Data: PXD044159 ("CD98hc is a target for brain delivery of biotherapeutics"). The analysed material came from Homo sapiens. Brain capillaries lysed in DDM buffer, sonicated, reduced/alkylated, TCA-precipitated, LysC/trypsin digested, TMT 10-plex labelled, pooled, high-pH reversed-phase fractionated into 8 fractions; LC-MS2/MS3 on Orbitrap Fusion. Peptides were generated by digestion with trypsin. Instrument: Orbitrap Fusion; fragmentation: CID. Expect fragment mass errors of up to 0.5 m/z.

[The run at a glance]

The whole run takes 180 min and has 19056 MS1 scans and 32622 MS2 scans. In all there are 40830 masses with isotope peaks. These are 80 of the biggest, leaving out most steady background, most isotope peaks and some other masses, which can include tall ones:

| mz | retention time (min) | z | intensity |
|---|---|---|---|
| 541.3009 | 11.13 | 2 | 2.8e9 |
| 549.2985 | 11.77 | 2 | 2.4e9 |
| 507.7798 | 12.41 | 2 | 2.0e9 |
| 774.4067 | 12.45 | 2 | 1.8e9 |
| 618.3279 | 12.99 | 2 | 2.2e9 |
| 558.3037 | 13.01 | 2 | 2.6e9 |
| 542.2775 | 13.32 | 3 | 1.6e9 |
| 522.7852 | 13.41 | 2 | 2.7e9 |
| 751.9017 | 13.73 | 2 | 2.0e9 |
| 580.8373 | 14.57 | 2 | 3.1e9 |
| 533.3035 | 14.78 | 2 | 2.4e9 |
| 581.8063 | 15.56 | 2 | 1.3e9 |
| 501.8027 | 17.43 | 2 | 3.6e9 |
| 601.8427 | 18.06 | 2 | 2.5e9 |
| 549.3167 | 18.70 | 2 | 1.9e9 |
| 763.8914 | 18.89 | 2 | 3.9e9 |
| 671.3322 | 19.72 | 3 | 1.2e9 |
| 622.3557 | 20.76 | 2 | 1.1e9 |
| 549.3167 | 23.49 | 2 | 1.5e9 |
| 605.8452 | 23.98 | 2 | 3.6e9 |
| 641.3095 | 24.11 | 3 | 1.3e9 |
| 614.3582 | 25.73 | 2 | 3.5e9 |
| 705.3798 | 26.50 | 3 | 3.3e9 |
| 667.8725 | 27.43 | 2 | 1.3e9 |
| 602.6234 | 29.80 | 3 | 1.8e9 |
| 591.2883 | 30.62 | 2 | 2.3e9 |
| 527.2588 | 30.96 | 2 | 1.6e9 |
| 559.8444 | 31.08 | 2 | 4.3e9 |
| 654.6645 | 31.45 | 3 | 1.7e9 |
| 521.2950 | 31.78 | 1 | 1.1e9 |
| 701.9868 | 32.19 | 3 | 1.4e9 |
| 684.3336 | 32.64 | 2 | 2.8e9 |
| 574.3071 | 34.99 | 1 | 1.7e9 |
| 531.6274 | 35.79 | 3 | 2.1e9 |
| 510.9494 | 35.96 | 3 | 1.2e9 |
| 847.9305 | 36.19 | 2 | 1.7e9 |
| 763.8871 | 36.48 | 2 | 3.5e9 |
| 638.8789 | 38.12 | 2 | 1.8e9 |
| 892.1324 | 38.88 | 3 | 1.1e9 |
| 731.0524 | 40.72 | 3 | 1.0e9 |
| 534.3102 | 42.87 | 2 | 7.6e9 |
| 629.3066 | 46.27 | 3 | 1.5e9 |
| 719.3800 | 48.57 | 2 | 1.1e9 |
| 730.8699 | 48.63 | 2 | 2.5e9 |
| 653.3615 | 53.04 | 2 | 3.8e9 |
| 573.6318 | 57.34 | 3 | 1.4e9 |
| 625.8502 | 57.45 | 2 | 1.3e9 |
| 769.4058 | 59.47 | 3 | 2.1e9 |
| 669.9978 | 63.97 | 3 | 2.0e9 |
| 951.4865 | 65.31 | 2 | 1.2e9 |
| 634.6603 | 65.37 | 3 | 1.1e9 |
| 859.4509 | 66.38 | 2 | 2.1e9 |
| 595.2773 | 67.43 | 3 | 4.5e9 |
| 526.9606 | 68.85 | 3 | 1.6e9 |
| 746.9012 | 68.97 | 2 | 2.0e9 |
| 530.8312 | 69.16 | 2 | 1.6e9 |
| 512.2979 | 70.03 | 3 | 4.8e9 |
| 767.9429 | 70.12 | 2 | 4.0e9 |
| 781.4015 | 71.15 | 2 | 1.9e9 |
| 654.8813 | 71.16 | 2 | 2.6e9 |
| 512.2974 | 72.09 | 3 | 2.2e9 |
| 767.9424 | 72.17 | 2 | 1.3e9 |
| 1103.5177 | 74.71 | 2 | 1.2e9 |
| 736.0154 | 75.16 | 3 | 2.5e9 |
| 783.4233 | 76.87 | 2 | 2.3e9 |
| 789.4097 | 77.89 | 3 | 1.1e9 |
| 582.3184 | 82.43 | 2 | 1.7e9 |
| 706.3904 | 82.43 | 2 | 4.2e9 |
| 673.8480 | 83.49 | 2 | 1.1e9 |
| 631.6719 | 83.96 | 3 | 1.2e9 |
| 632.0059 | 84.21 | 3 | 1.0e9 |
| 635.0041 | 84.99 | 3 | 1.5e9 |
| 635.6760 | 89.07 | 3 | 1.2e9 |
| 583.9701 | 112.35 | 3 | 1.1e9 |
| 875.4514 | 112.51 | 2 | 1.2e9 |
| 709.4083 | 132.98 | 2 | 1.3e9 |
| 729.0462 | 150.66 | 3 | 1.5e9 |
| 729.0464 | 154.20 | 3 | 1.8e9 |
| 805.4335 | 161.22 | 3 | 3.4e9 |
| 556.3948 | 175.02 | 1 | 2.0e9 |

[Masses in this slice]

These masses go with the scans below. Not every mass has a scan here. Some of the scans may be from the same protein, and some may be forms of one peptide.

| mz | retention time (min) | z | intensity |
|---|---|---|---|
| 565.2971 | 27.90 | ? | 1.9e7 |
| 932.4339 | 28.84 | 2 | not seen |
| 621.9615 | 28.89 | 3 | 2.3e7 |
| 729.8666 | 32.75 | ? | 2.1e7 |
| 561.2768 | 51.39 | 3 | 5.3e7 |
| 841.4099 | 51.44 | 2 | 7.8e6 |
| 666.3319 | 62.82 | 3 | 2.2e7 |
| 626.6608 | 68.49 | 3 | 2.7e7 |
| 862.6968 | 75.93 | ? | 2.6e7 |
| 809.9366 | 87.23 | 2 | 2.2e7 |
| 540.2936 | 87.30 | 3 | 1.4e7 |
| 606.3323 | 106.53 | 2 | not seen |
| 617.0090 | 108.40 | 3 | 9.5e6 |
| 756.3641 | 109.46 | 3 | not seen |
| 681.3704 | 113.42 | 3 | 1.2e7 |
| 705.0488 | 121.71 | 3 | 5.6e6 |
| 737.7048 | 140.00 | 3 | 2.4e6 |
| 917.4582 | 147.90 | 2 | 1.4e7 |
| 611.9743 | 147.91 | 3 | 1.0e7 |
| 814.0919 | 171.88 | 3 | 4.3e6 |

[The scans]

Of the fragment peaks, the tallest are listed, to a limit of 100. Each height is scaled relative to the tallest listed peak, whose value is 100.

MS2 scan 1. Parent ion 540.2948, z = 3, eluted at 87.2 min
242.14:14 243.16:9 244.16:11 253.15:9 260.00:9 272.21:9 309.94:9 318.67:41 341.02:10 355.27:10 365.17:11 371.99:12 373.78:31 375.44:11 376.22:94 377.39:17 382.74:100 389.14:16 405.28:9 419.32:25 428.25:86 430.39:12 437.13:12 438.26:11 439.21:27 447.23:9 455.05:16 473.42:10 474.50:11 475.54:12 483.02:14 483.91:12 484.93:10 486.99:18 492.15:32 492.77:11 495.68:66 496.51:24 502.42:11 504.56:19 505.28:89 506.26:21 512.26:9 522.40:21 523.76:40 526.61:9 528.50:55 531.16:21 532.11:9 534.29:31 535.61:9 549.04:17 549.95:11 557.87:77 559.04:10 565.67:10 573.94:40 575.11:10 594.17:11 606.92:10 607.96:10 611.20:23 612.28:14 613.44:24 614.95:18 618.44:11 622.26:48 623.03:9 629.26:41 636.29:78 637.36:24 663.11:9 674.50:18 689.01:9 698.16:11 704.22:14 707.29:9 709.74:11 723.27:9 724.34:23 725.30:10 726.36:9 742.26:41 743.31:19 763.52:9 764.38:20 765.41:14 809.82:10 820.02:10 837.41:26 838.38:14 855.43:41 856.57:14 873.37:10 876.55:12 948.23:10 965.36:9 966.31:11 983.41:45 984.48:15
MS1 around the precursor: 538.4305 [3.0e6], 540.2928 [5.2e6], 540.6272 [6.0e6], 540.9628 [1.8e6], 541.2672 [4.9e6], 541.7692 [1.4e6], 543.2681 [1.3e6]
First choice: EAASNGVLIQMEK(tmt) (0.99)
Source protein: Cerebellin-1 (CBLN1, P23435)
Assigned peaks: 318.67 y3++; 376.22 y1; 377.39 y1 13C; 382.74 y4++; 428.25 b9++; 492.15 b10++; 495.68 y6++; 505.28 y2; 506.26 y2 13C; 534.29 p-H2O+++; 557.87 b11++; 573.94 y8++; 622.26 b12++; 629.26 b7; 636.29 y3; 637.36 y3 13C; 674.50 y10++; 742.26 b8; 743.31 b8 13C; 764.38 y4; 855.43 b9; 856.57 b9 13C; 983.41 b10; 984.48 b10 13C

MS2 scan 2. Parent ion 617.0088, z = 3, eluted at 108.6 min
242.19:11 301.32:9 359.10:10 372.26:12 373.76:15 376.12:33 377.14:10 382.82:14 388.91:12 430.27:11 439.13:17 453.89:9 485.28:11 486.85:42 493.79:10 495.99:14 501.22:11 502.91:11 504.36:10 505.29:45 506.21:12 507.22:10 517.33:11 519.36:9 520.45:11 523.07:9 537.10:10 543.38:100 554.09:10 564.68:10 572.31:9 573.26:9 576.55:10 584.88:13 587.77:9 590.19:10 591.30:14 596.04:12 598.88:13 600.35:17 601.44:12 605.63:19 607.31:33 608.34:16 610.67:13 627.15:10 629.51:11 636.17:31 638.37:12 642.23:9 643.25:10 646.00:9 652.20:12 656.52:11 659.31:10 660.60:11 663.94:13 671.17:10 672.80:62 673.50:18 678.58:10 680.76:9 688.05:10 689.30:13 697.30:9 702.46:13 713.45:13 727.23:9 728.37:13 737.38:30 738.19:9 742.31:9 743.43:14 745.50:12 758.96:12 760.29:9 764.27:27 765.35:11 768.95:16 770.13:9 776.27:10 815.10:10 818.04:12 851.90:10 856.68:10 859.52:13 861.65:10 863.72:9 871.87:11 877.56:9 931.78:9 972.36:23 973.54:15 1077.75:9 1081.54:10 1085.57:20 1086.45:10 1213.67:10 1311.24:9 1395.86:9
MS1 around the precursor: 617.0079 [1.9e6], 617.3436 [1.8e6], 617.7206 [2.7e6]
Against scan 1, the neutral mass is about 230.14 Da heavier. Shared peaks include scan 1's y1, y2, y3 and y4. Shifted by that mass, divided by the ion's charge: scan 1's b8 to 972.36, b9 to 1085.57, b9++ to 543.38, b10++ to 607.31, b11++ to 672.80.
First choice: (tmt)-EAASN(deam)GVLIQMEK(tmt) (0.80)
Source protein: Cerebellin-1 (CBLN1, P23435), if the peptide is right
Assigned peaks: 359.10 b1; 376.12 y1; 377.14 y1 13C; 486.85 b8++; 501.22 b3; 505.29 y2; 506.21 y2 13C; 543.38 b9++; 607.31 b10++; 636.17 y3; 672.80 b11++; 760.29 b6; 764.27 y4; 765.35 y4 13C; 972.36 b8; 973.54 b8 13C; 1085.57 b9; 1086.45 b9 13C

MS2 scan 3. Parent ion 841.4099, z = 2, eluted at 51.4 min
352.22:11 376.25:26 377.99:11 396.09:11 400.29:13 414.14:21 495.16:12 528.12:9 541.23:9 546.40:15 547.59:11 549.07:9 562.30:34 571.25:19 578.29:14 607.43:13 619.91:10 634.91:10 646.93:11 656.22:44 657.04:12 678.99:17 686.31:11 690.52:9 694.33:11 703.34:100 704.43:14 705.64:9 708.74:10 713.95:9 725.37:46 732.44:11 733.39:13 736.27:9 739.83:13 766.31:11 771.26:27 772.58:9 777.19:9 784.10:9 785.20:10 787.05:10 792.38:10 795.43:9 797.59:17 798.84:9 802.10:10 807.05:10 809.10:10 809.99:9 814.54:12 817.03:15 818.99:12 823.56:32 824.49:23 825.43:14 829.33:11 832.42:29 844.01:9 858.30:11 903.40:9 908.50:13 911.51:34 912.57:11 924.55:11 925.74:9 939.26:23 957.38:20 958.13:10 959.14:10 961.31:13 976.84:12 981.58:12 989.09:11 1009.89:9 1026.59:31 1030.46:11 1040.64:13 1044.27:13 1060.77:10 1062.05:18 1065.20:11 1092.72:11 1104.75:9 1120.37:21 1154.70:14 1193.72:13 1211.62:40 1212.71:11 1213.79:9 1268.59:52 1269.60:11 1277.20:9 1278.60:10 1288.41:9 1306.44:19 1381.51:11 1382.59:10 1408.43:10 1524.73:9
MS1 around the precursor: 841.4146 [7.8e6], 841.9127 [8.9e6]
First choice: FEHGGQDSVYWK(tmt) (0.99)
Source protein: F-box only protein 2 (FBXO2, Q9UK22)
Assigned peaks: 376.25 y1; 396.09 b3-H2O; 414.14 b3; 528.12 b5; 562.30 y2; 634.91 y9++; 656.22 b6; 657.04 b6 13C; 703.34 y10++; 725.37 y3; 771.26 b7; 824.49 y4; 825.43 y4 13C; 832.42 p-H2O++; 858.30 b8; 911.51 y5; 912.57 y5 13C; 957.38 b9; 1026.59 y6; 1120.37 b10; 1154.70 y7; 1211.62 y8; 1212.71 y8 13C; 1268.59 y9; 1269.60 y9 13C; 1306.44 b11

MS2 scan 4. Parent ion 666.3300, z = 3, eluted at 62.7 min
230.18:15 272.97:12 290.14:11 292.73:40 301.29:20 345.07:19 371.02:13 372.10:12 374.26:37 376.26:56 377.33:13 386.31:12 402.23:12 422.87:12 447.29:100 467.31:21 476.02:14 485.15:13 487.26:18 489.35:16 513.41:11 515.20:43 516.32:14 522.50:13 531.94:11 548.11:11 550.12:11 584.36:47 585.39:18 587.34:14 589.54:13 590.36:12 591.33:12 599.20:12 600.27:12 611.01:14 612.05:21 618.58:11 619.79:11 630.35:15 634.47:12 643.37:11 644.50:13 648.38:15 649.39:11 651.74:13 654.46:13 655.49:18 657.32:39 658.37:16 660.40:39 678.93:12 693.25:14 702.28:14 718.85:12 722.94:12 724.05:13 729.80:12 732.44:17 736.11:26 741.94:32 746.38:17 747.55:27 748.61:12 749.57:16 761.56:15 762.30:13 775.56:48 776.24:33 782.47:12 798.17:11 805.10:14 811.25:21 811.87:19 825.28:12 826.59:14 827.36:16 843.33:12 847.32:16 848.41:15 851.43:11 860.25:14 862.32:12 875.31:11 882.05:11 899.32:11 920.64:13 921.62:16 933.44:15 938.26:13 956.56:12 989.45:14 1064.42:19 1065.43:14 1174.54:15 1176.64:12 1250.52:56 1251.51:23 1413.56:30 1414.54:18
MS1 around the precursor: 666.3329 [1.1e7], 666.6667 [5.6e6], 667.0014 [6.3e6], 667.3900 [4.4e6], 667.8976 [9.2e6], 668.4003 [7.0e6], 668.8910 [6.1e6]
First choice: (tmt)-DGLPYC(cam)EADYHAK(tmt) (0.99)
Source protein: Actin-binding LIM protein 2 (ABLIM2, Q6H8Q1)
Assigned peaks: 292.73 y3++; 345.07 b1; 374.26 a2 or y4++; 376.26 y1; 377.33 y1 13C; 402.23 b2; 447.29 y2; 467.31 y6++; 487.26 a3; 515.20 b3; 516.32 b3 13C; 531.94 y7++; 584.36 y3; 585.39 y3 13C; 612.05 y8++; 660.40 p-H2O+++; 693.25 y9++; 741.94 y10++; 747.55 y4; 748.61 y4 13C; 776.24 b11++; 811.25 b12++; 827.36 y12++; 862.32 y5; 933.44 y6; 1064.42 b7; 1065.43 b7 13C; 1250.52 b9; 1251.51 b9 13C; 1413.56 b10; 1414.54 b10 13C

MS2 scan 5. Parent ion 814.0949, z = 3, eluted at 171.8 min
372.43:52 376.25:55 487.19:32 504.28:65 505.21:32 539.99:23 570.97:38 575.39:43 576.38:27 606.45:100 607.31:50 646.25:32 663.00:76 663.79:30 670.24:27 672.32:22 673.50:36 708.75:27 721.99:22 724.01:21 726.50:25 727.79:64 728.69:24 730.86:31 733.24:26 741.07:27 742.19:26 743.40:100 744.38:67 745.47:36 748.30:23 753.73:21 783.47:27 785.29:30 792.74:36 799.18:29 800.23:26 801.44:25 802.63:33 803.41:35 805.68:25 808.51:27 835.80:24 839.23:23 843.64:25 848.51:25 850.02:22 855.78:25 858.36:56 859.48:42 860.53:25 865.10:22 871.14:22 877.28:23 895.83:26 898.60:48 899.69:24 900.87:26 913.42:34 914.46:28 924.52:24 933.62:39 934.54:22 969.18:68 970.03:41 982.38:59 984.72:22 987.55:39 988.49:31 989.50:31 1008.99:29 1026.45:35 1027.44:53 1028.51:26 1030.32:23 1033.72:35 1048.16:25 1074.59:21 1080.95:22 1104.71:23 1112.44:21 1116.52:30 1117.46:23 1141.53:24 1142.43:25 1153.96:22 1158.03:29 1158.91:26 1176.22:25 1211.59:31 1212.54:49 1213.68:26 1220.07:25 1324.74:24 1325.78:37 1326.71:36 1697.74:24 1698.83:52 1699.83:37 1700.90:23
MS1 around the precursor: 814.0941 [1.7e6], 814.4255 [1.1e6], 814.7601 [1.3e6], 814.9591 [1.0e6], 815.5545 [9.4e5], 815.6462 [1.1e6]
First choice: (tmt)-YYDEIINALEEDPAAQK(tmt) (0.99)
Source protein: Plexin-B2 (PLXNB2, O15031)
Assigned peaks: 372.43 y5++; 376.25 y1; 504.28 y2; 575.39 y3; 606.45 b8++; 646.25 y4; 663.00 b9++; 727.79 b10++; 743.40 y5; 858.36 y6; 913.42 b5; 924.52 b14-H2O++; 933.62 b14++; 969.18 b15++; 987.55 y7; 988.49 y7 13C; 1026.45 b6; 1116.52 y8; 1117.46 y8 13C; 1211.59 b8; 1324.74 b9; 1697.74 b12

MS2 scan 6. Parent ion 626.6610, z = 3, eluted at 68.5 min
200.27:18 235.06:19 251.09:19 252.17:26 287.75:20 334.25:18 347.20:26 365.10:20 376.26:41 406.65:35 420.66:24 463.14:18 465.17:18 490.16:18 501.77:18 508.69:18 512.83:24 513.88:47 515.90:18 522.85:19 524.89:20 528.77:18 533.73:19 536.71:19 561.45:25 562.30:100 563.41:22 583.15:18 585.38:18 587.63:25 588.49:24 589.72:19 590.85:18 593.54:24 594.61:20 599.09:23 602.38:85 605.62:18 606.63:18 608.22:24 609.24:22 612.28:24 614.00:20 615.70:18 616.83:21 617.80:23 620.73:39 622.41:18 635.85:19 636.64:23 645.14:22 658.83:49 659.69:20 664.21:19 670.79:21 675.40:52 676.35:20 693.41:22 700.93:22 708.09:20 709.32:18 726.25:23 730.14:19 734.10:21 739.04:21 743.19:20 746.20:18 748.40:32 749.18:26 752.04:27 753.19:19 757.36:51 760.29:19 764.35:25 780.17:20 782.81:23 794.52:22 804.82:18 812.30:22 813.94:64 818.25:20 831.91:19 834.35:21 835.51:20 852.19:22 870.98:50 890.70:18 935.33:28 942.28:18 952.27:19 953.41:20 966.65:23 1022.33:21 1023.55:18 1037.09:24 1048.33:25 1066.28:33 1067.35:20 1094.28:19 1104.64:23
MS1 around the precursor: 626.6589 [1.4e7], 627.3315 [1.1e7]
First choice: HNIQDEDTIHIWK(tmt) (0.99)
Source protein: Plexin-B2 (PLXNB2, O15031)
Assigned peaks: 235.06 b2-NH3; 252.17 b2; 347.20 b3-H2O; 365.10 b3; 376.26 y1; 406.65 y4++; 513.88 y6++; 533.73 b9++; 562.30 y2; 563.41 y2 13C; 602.38 b10++; 608.22 b5; 620.73 p-H2O+++; 635.85 y8++; 658.83 b11++; 675.40 y3; 676.35 y3 13C; 693.41 y9++; 752.04 b12++; 757.36 y10++; 813.94 y11++; 834.35 b7-H2O; 870.98 y12++; 953.41 b8

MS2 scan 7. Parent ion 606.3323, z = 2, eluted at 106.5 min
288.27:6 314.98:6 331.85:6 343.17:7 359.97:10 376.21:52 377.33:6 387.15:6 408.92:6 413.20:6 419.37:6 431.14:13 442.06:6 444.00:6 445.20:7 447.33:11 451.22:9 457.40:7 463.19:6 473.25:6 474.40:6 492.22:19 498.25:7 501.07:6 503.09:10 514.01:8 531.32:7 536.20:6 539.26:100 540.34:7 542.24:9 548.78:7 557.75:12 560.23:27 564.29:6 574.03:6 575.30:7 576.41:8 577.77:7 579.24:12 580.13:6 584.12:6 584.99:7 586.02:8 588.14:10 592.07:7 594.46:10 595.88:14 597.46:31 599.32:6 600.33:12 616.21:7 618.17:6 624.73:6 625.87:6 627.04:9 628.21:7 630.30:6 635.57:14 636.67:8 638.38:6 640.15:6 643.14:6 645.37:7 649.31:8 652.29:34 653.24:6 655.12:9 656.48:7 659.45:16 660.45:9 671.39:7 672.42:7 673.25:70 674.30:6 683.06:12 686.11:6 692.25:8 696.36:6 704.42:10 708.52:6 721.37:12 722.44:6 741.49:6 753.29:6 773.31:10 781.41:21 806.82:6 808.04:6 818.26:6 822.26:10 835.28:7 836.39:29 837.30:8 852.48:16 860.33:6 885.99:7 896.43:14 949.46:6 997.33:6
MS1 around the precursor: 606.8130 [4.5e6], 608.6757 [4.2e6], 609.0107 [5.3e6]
First choice: DIMAEIYK(tmt) (0.99)
Source protein: Cathepsin B (CTSB, P07858)
Assigned peaks: 359.97 b3; 376.21 y1; 377.33 y1 13C; 413.20 b4-H2O; 431.14 b4; 492.22 y6++; 539.26 y2; 540.34 y2 13C; 542.24 b5-H2O; 560.23 b5; 597.46 p-H2O++; 652.29 y3; 653.24 y3 13C; 673.25 b6; 674.30 b6 13C; 781.41 y4; 836.39 b7; 837.30 b7 13C; 852.48 y5

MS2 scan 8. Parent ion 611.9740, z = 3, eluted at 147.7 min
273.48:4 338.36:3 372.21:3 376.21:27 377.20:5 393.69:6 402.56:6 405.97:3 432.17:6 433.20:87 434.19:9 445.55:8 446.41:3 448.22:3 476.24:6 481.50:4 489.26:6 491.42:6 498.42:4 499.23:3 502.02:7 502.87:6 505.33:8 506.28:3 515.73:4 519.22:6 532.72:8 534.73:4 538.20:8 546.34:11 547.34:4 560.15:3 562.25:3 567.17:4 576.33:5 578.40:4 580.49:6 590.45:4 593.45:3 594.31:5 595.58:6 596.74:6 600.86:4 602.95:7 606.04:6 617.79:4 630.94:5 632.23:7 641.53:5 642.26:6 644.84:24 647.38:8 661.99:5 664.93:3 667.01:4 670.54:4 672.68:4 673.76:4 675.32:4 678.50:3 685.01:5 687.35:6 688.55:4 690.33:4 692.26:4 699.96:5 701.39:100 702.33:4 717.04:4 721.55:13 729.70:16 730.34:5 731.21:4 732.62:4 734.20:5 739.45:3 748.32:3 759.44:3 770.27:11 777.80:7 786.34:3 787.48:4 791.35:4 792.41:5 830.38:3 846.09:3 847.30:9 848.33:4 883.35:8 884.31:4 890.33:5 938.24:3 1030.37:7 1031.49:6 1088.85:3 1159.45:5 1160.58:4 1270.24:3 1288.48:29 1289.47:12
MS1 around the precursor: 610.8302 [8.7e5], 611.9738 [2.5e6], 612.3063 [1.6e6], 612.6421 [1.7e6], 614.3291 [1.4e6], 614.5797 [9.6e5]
First choice: FTDDYQLFEELGK(tmt) (0.99)
Source protein: Calcium/calmodulin-dependent protein kinase type II subunit gamma (CAMK2G, Q13555)
Assigned peaks: 376.21 y1; 377.20 y1 13C; 433.20 y2; 434.19 y2 13C; 476.24 y6++; 532.72 y7++; 546.34 y3; 547.34 y3 13C; 642.26 b5; 644.84 b10++; 675.32 y4; 701.39 b11++; 729.70 b12++; 770.27 b6; 883.35 b7; 884.31 b7 13C; 1030.37 b8; 1031.49 b8 13C; 1159.45 b9; 1160.58 b9 13C; 1288.48 b10; 1289.47 b10 13C

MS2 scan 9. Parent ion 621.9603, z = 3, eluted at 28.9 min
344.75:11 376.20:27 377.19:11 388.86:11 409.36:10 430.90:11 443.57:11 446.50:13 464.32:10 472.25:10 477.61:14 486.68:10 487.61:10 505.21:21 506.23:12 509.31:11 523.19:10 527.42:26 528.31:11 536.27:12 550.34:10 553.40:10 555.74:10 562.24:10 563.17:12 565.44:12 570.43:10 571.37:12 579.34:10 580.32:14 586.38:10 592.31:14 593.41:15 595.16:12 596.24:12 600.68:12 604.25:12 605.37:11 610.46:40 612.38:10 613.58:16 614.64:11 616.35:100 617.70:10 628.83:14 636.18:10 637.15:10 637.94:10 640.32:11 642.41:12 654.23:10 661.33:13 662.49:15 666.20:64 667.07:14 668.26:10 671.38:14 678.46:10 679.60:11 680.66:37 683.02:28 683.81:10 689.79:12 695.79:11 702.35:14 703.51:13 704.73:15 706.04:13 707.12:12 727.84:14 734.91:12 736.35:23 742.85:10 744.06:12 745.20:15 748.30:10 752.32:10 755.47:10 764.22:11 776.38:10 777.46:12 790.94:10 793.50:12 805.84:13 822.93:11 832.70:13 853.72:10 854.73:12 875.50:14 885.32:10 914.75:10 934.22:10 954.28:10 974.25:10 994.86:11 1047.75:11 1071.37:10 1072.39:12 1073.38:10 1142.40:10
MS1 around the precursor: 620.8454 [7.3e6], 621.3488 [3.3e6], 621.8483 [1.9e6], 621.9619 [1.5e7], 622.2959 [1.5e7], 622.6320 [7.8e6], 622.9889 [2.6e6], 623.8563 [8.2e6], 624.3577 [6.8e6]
First choice: HYGYNSYSVSNSEK(tmt) (0.98)
Source protein: Cathepsin B (CTSB, P07858)
Assigned peaks: 376.20 y1; 486.68 b8++; 505.21 y2; 536.27 b9++; 592.31 y3; 680.66 b12++; 793.50 y5; 885.32 b7; 1071.37 b9; 1142.40 y8

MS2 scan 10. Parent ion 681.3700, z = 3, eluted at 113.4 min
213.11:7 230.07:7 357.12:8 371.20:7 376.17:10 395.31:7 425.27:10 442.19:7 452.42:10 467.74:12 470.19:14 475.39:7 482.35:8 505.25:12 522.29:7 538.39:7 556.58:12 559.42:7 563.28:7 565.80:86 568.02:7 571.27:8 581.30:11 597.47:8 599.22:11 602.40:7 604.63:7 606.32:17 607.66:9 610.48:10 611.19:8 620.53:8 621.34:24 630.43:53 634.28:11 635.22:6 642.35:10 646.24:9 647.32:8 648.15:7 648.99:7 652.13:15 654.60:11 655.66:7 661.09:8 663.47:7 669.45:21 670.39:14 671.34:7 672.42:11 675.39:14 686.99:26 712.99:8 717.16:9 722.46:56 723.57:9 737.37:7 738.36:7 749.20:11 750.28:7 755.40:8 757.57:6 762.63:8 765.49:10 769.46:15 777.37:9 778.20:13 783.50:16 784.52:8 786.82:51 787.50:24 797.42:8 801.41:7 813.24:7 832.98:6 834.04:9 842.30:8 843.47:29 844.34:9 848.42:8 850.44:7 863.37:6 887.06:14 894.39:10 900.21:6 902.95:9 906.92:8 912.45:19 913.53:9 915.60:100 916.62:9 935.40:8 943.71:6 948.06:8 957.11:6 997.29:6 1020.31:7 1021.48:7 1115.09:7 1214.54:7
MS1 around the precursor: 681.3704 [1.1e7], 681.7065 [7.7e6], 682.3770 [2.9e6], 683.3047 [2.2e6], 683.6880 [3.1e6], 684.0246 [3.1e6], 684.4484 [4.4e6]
First choice: VLGSLEALEPVHYEEK(tmt) (0.99)
Source protein: Amine oxidase [flavin-containing] B (MAOB, P27338)
Assigned peaks: 213.11 b2; 357.12 b4; 376.17 y1; 467.74 y5++; 470.19 b5; 505.25 y2; 565.80 y7++; 571.27 a6; 581.30 b6-H2O; 599.22 b6; 630.43 y8++; 634.28 y3; 675.39 p-H2O+++; 686.99 y9++; 722.46 y10++; 769.46 b14++; 783.50 b8; 784.52 b8 13C; 786.82 y11++; 797.42 y4; 834.04 b15++; 843.47 y12++; 887.06 y13++; 912.45 b9; 913.53 b9 13C; 915.60 y14++

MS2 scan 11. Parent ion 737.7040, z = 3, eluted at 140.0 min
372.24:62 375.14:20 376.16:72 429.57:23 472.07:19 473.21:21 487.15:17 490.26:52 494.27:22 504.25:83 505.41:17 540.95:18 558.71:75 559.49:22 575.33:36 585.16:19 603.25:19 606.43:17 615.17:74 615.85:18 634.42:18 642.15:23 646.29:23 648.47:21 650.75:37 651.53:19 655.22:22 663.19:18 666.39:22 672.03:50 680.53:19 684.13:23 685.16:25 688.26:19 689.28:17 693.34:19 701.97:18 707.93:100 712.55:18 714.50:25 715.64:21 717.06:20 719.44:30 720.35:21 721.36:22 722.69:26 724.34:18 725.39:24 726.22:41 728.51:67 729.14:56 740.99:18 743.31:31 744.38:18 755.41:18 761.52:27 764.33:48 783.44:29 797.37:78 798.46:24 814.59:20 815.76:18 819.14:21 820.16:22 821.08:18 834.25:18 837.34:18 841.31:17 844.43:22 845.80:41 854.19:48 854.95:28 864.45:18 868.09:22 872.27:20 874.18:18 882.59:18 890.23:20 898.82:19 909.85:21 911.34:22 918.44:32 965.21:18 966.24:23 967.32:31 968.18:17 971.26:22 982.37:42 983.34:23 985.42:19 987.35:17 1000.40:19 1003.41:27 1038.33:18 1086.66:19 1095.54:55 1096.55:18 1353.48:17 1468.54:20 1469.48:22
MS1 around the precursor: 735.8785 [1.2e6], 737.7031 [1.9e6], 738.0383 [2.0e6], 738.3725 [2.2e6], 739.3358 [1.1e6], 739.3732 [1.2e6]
Compared with scan 5, this peptide measures about 229.17 Da lighter. Shared peaks include scan 5's y1, y2, y3, y4, y5, y5++ and y7. Moved by the same mass: scan 5's b5 to 684.13, b6 to 797.37, b8 to 982.37, b9 to 1095.54, b12 to 1468.54.
First choice: YYDEIINALEEDPAAQK(tmt) (0.99)
Source protein: Plexin-B2 (PLXNB2, O15031)
Assigned peaks: 372.24 y5++; 376.16 y1; 504.25 y2; 505.41 y2 13C; 558.71 y8++; 575.33 y3; 615.17 y9++; 646.29 y4; 650.75 y10++; 684.13 b5; 707.93 y11++; 725.39 y5-H2O; 743.31 y5; 744.38 y5 13C; 764.33 y12++; 783.44 b13++; 797.37 b6; 798.46 b6 13C; 854.19 b15++; 911.34 b7; 918.44 b16++; 982.37 b8; 983.34 b8 13C; 987.35 y7; 1095.54 b9; 1096.55 b9 13C; 1353.48 b11; 1468.54 b12; 1469.48 b12 13C

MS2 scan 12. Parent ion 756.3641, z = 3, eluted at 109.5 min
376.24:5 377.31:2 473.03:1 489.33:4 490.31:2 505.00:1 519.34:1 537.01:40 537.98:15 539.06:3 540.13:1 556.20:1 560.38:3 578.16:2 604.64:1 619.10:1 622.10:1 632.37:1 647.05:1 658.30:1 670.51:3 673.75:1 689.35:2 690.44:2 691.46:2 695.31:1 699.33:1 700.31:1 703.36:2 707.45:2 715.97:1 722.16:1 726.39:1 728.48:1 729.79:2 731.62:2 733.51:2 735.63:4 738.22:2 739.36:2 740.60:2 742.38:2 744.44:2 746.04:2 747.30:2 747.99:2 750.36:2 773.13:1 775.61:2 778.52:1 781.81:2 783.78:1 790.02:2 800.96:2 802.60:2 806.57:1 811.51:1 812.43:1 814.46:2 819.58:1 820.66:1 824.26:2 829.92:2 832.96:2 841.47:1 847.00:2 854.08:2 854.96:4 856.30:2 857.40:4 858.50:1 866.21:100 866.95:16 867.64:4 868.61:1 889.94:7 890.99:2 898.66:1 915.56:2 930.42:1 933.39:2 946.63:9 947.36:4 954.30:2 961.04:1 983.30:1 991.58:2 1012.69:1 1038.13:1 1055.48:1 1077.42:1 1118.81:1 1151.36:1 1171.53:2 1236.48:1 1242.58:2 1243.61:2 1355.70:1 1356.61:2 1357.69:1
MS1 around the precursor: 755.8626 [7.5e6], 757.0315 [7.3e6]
First choice: not identified

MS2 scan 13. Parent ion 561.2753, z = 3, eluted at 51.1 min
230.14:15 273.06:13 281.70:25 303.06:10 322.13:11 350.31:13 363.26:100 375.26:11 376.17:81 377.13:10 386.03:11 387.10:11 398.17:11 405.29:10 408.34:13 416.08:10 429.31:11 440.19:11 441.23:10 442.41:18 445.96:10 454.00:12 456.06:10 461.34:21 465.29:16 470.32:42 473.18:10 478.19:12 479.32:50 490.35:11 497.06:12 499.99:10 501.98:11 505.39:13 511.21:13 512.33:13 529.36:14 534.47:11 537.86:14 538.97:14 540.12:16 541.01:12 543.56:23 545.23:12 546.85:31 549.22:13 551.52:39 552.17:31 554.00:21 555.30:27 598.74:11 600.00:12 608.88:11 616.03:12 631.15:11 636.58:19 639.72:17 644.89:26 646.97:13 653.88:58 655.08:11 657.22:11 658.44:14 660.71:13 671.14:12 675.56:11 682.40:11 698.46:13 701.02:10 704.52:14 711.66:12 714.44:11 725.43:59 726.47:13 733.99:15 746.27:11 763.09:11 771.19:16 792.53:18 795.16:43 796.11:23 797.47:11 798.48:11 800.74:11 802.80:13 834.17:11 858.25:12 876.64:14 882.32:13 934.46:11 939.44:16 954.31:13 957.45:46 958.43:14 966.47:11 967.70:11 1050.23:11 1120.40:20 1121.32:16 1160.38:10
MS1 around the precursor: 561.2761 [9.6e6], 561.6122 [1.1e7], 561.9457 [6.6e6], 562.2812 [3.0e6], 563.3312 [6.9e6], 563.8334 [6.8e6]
First choice: FEHGGQDSVYWK(tmt) (0.30)
Source protein: F-box only protein 2 (FBXO2, Q9UK22), if the peptide is right
Assigned peaks: 363.26 y3++; 376.17 y1; 377.13 y1 13C; 386.03 b7++ or a3; 470.32 b9-H2O++; 479.32 b9++; 653.88 b11++; 725.43 y3; 726.47 y3 13C; 771.19 b7; 858.25 b8; 957.45 b9; 958.43 b9 13C; 1120.40 b10; 1121.32 b10 13C

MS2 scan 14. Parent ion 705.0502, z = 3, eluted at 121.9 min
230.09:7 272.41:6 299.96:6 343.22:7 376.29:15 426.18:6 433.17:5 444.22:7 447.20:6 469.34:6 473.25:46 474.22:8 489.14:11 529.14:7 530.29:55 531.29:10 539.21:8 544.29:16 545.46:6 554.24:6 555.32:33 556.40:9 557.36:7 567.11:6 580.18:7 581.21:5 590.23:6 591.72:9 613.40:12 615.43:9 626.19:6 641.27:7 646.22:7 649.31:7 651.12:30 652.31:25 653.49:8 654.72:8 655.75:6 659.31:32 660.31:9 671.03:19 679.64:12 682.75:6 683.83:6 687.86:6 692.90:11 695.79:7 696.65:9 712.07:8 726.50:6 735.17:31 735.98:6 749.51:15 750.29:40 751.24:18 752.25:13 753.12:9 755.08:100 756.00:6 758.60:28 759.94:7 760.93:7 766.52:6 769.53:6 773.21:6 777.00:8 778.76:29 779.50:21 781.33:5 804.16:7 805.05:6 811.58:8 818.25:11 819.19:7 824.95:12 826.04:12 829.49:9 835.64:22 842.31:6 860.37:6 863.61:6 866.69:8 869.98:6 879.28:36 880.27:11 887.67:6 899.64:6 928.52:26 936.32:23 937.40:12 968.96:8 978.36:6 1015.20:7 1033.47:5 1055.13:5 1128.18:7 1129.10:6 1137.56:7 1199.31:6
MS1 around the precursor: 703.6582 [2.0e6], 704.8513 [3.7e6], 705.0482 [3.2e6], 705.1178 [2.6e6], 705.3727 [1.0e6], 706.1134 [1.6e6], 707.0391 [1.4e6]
First choice: SAVGELSEDSSNVVHLIK(tmt) (0.99)
Source protein: Integrin beta-2 (ITGB2, P05107)
Assigned peaks: 230.09 a3; 376.29 y1; 426.18 b5-H2O; 444.22 b5; 489.14 y2; 539.21 b6-H2O; 613.40 y9++; 671.03 y10++; 735.17 y11++; 778.76 y12++; 835.64 y13++; 928.52 y15++

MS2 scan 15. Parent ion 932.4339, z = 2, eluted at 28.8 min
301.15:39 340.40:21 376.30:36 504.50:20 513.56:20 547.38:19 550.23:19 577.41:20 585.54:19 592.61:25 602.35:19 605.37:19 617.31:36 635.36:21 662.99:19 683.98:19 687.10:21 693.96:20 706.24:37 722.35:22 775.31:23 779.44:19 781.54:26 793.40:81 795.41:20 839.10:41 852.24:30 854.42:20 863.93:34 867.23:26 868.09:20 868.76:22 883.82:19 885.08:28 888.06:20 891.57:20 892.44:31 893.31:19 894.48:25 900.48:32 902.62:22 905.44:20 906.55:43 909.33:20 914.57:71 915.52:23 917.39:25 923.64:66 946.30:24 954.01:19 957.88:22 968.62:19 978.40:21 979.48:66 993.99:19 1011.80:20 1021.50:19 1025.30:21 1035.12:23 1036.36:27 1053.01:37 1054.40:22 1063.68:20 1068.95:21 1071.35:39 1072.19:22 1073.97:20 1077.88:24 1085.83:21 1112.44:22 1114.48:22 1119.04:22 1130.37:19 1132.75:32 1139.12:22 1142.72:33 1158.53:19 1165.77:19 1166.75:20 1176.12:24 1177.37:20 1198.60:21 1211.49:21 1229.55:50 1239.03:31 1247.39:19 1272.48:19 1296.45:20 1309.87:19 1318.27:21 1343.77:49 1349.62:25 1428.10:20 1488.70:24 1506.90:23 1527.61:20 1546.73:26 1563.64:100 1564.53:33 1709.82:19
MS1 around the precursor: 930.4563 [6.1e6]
The same neutral mass as scan 9, at another charge and at about the same time. The peaks in common include scan 9's b9, y1, y5 and y8.
First choice: HYGYNSYSVSNSEK(tmt) (0.99)
Source protein: Cathepsin B (CTSB, P07858)
Assigned peaks: 301.15 b2; 376.30 y1; 617.31 b5-H2O; 635.36 b5; 706.24 y4; 722.35 b6; 775.31 y5-H2O; 793.40 y5; 863.93 y13++; 867.23 b7-H2O; 892.44 y6; 893.31 y6 13C; 923.64 p-H2O++; 979.48 y7; 1054.40 b9-NH3; 1071.35 b9; 1072.19 b9 13C; 1142.72 y8; 1158.53 b10; 1229.55 y9; 1272.48 b11; 1343.77 y10; 1488.70 b13 or y11-H2O; 1563.64 y12; 1564.53 y12 13C

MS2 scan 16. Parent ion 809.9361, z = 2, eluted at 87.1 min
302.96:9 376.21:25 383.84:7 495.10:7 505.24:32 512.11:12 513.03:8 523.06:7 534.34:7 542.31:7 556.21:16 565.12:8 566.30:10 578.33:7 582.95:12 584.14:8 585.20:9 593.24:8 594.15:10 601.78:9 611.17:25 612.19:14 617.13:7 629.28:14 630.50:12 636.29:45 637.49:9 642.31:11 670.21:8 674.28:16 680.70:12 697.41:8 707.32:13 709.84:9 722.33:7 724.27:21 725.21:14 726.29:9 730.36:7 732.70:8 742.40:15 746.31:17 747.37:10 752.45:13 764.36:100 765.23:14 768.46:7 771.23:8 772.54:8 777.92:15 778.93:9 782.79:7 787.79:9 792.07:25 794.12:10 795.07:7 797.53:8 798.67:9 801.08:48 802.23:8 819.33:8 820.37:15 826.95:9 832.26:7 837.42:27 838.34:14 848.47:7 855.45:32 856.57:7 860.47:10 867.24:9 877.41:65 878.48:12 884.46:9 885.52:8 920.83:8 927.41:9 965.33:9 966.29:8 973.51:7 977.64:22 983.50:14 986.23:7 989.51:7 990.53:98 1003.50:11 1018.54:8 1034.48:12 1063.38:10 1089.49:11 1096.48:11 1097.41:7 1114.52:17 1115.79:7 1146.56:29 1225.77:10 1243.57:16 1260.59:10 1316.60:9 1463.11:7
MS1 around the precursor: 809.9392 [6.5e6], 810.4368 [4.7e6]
The same neutral mass as scan 1, in a different charge state and at about the same time. The peaks in common include scan 1's b8, b9, b10, y1, y2, y3, y4 and y10++.
First choice: EAASNGVLIQMEK(tmt) (0.99)
Source protein: Cerebellin-1 (CBLN1, P23435)
Assigned peaks: 376.21 y1; 505.24 y2; 512.11 b6-H2O; 611.17 b7-H2O; 629.28 b7; 636.29 y3; 637.49 y3 13C; 674.28 y10++; 709.84 y11++; 724.27 b8-H2O; 742.40 b8; 746.31 y4-H2O; 764.36 y4; 765.23 y4 13C; 801.08 p-H2O++; 837.42 b9-H2O; 855.45 b9; 856.57 b9 13C; 860.47 y5-NH3; 877.41 y5; 878.48 y5 13C; 973.51 y6-NH3; 983.50 b10; 990.53 y6; 1089.49 y7; 1096.48 b11-H2O; 1114.52 b11; 1146.56 y8; 1243.57 b12; 1260.59 y9

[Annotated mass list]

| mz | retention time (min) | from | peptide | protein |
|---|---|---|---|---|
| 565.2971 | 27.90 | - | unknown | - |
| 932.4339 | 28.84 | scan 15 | HYGYNSYSVSNSEK(tmt) | CTSB |
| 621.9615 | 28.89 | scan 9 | HYGYNSYSVSNSEK(tmt) | CTSB |
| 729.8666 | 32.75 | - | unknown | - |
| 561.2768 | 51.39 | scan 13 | FEHGGQDSVYWK(tmt) (only a guess) | FBXO2, if the peptide is right |
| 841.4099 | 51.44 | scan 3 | FEHGGQDSVYWK(tmt) | FBXO2 |
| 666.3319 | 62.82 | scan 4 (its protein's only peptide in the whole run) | (tmt)-DGLPYC(cam)EADYHAK(tmt) | ABLIM2 (rests on one peptide) |
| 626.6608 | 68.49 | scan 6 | HNIQDEDTIHIWK(tmt) | PLXNB2 |
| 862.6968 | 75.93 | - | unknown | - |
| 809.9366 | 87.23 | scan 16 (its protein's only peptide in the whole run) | EAASNGVLIQMEK(tmt) | CBLN1 (rests on one peptide) |
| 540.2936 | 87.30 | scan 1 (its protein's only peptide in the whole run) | EAASNGVLIQMEK(tmt) | CBLN1 (rests on one peptide) |
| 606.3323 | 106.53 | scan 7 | DIMAEIYK(tmt) | CTSB |
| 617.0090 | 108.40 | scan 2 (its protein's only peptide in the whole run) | (tmt)-EAASN(deam)GVLIQMEK(tmt) (uncertain) | CBLN1, if the peptide is right (rests on one peptide) |
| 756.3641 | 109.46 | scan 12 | unknown | - |
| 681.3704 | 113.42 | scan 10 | VLGSLEALEPVHYEEK(tmt) | MAOB |
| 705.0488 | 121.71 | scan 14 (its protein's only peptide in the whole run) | SAVGELSEDSSNVVHLIK(tmt) | ITGB2 (rests on one peptide) |
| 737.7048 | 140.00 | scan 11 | YYDEIINALEEDPAAQK(tmt) | PLXNB2 |
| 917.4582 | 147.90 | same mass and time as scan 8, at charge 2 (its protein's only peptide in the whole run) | FTDDYQLFEELGK(tmt) | CAMK2G (rests on one peptide) |
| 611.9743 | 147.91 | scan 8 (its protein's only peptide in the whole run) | FTDDYQLFEELGK(tmt) | CAMK2G (rests on one peptide) |
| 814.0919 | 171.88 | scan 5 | (tmt)-YYDEIINALEEDPAAQK(tmt) | PLXNB2 |

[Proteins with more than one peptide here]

- Scans 5, 6 and 11: 2 peptides of Plexin-B2 (PLXNB2, O15031). These scans cover residues 1668-1680 and 1801-1817 of its 1838 residues.
- Scans 7, 9 and 15: 2 peptides of Cathepsin B (CTSB, P07858). These scans cover residues 224-245 of its 339 residues.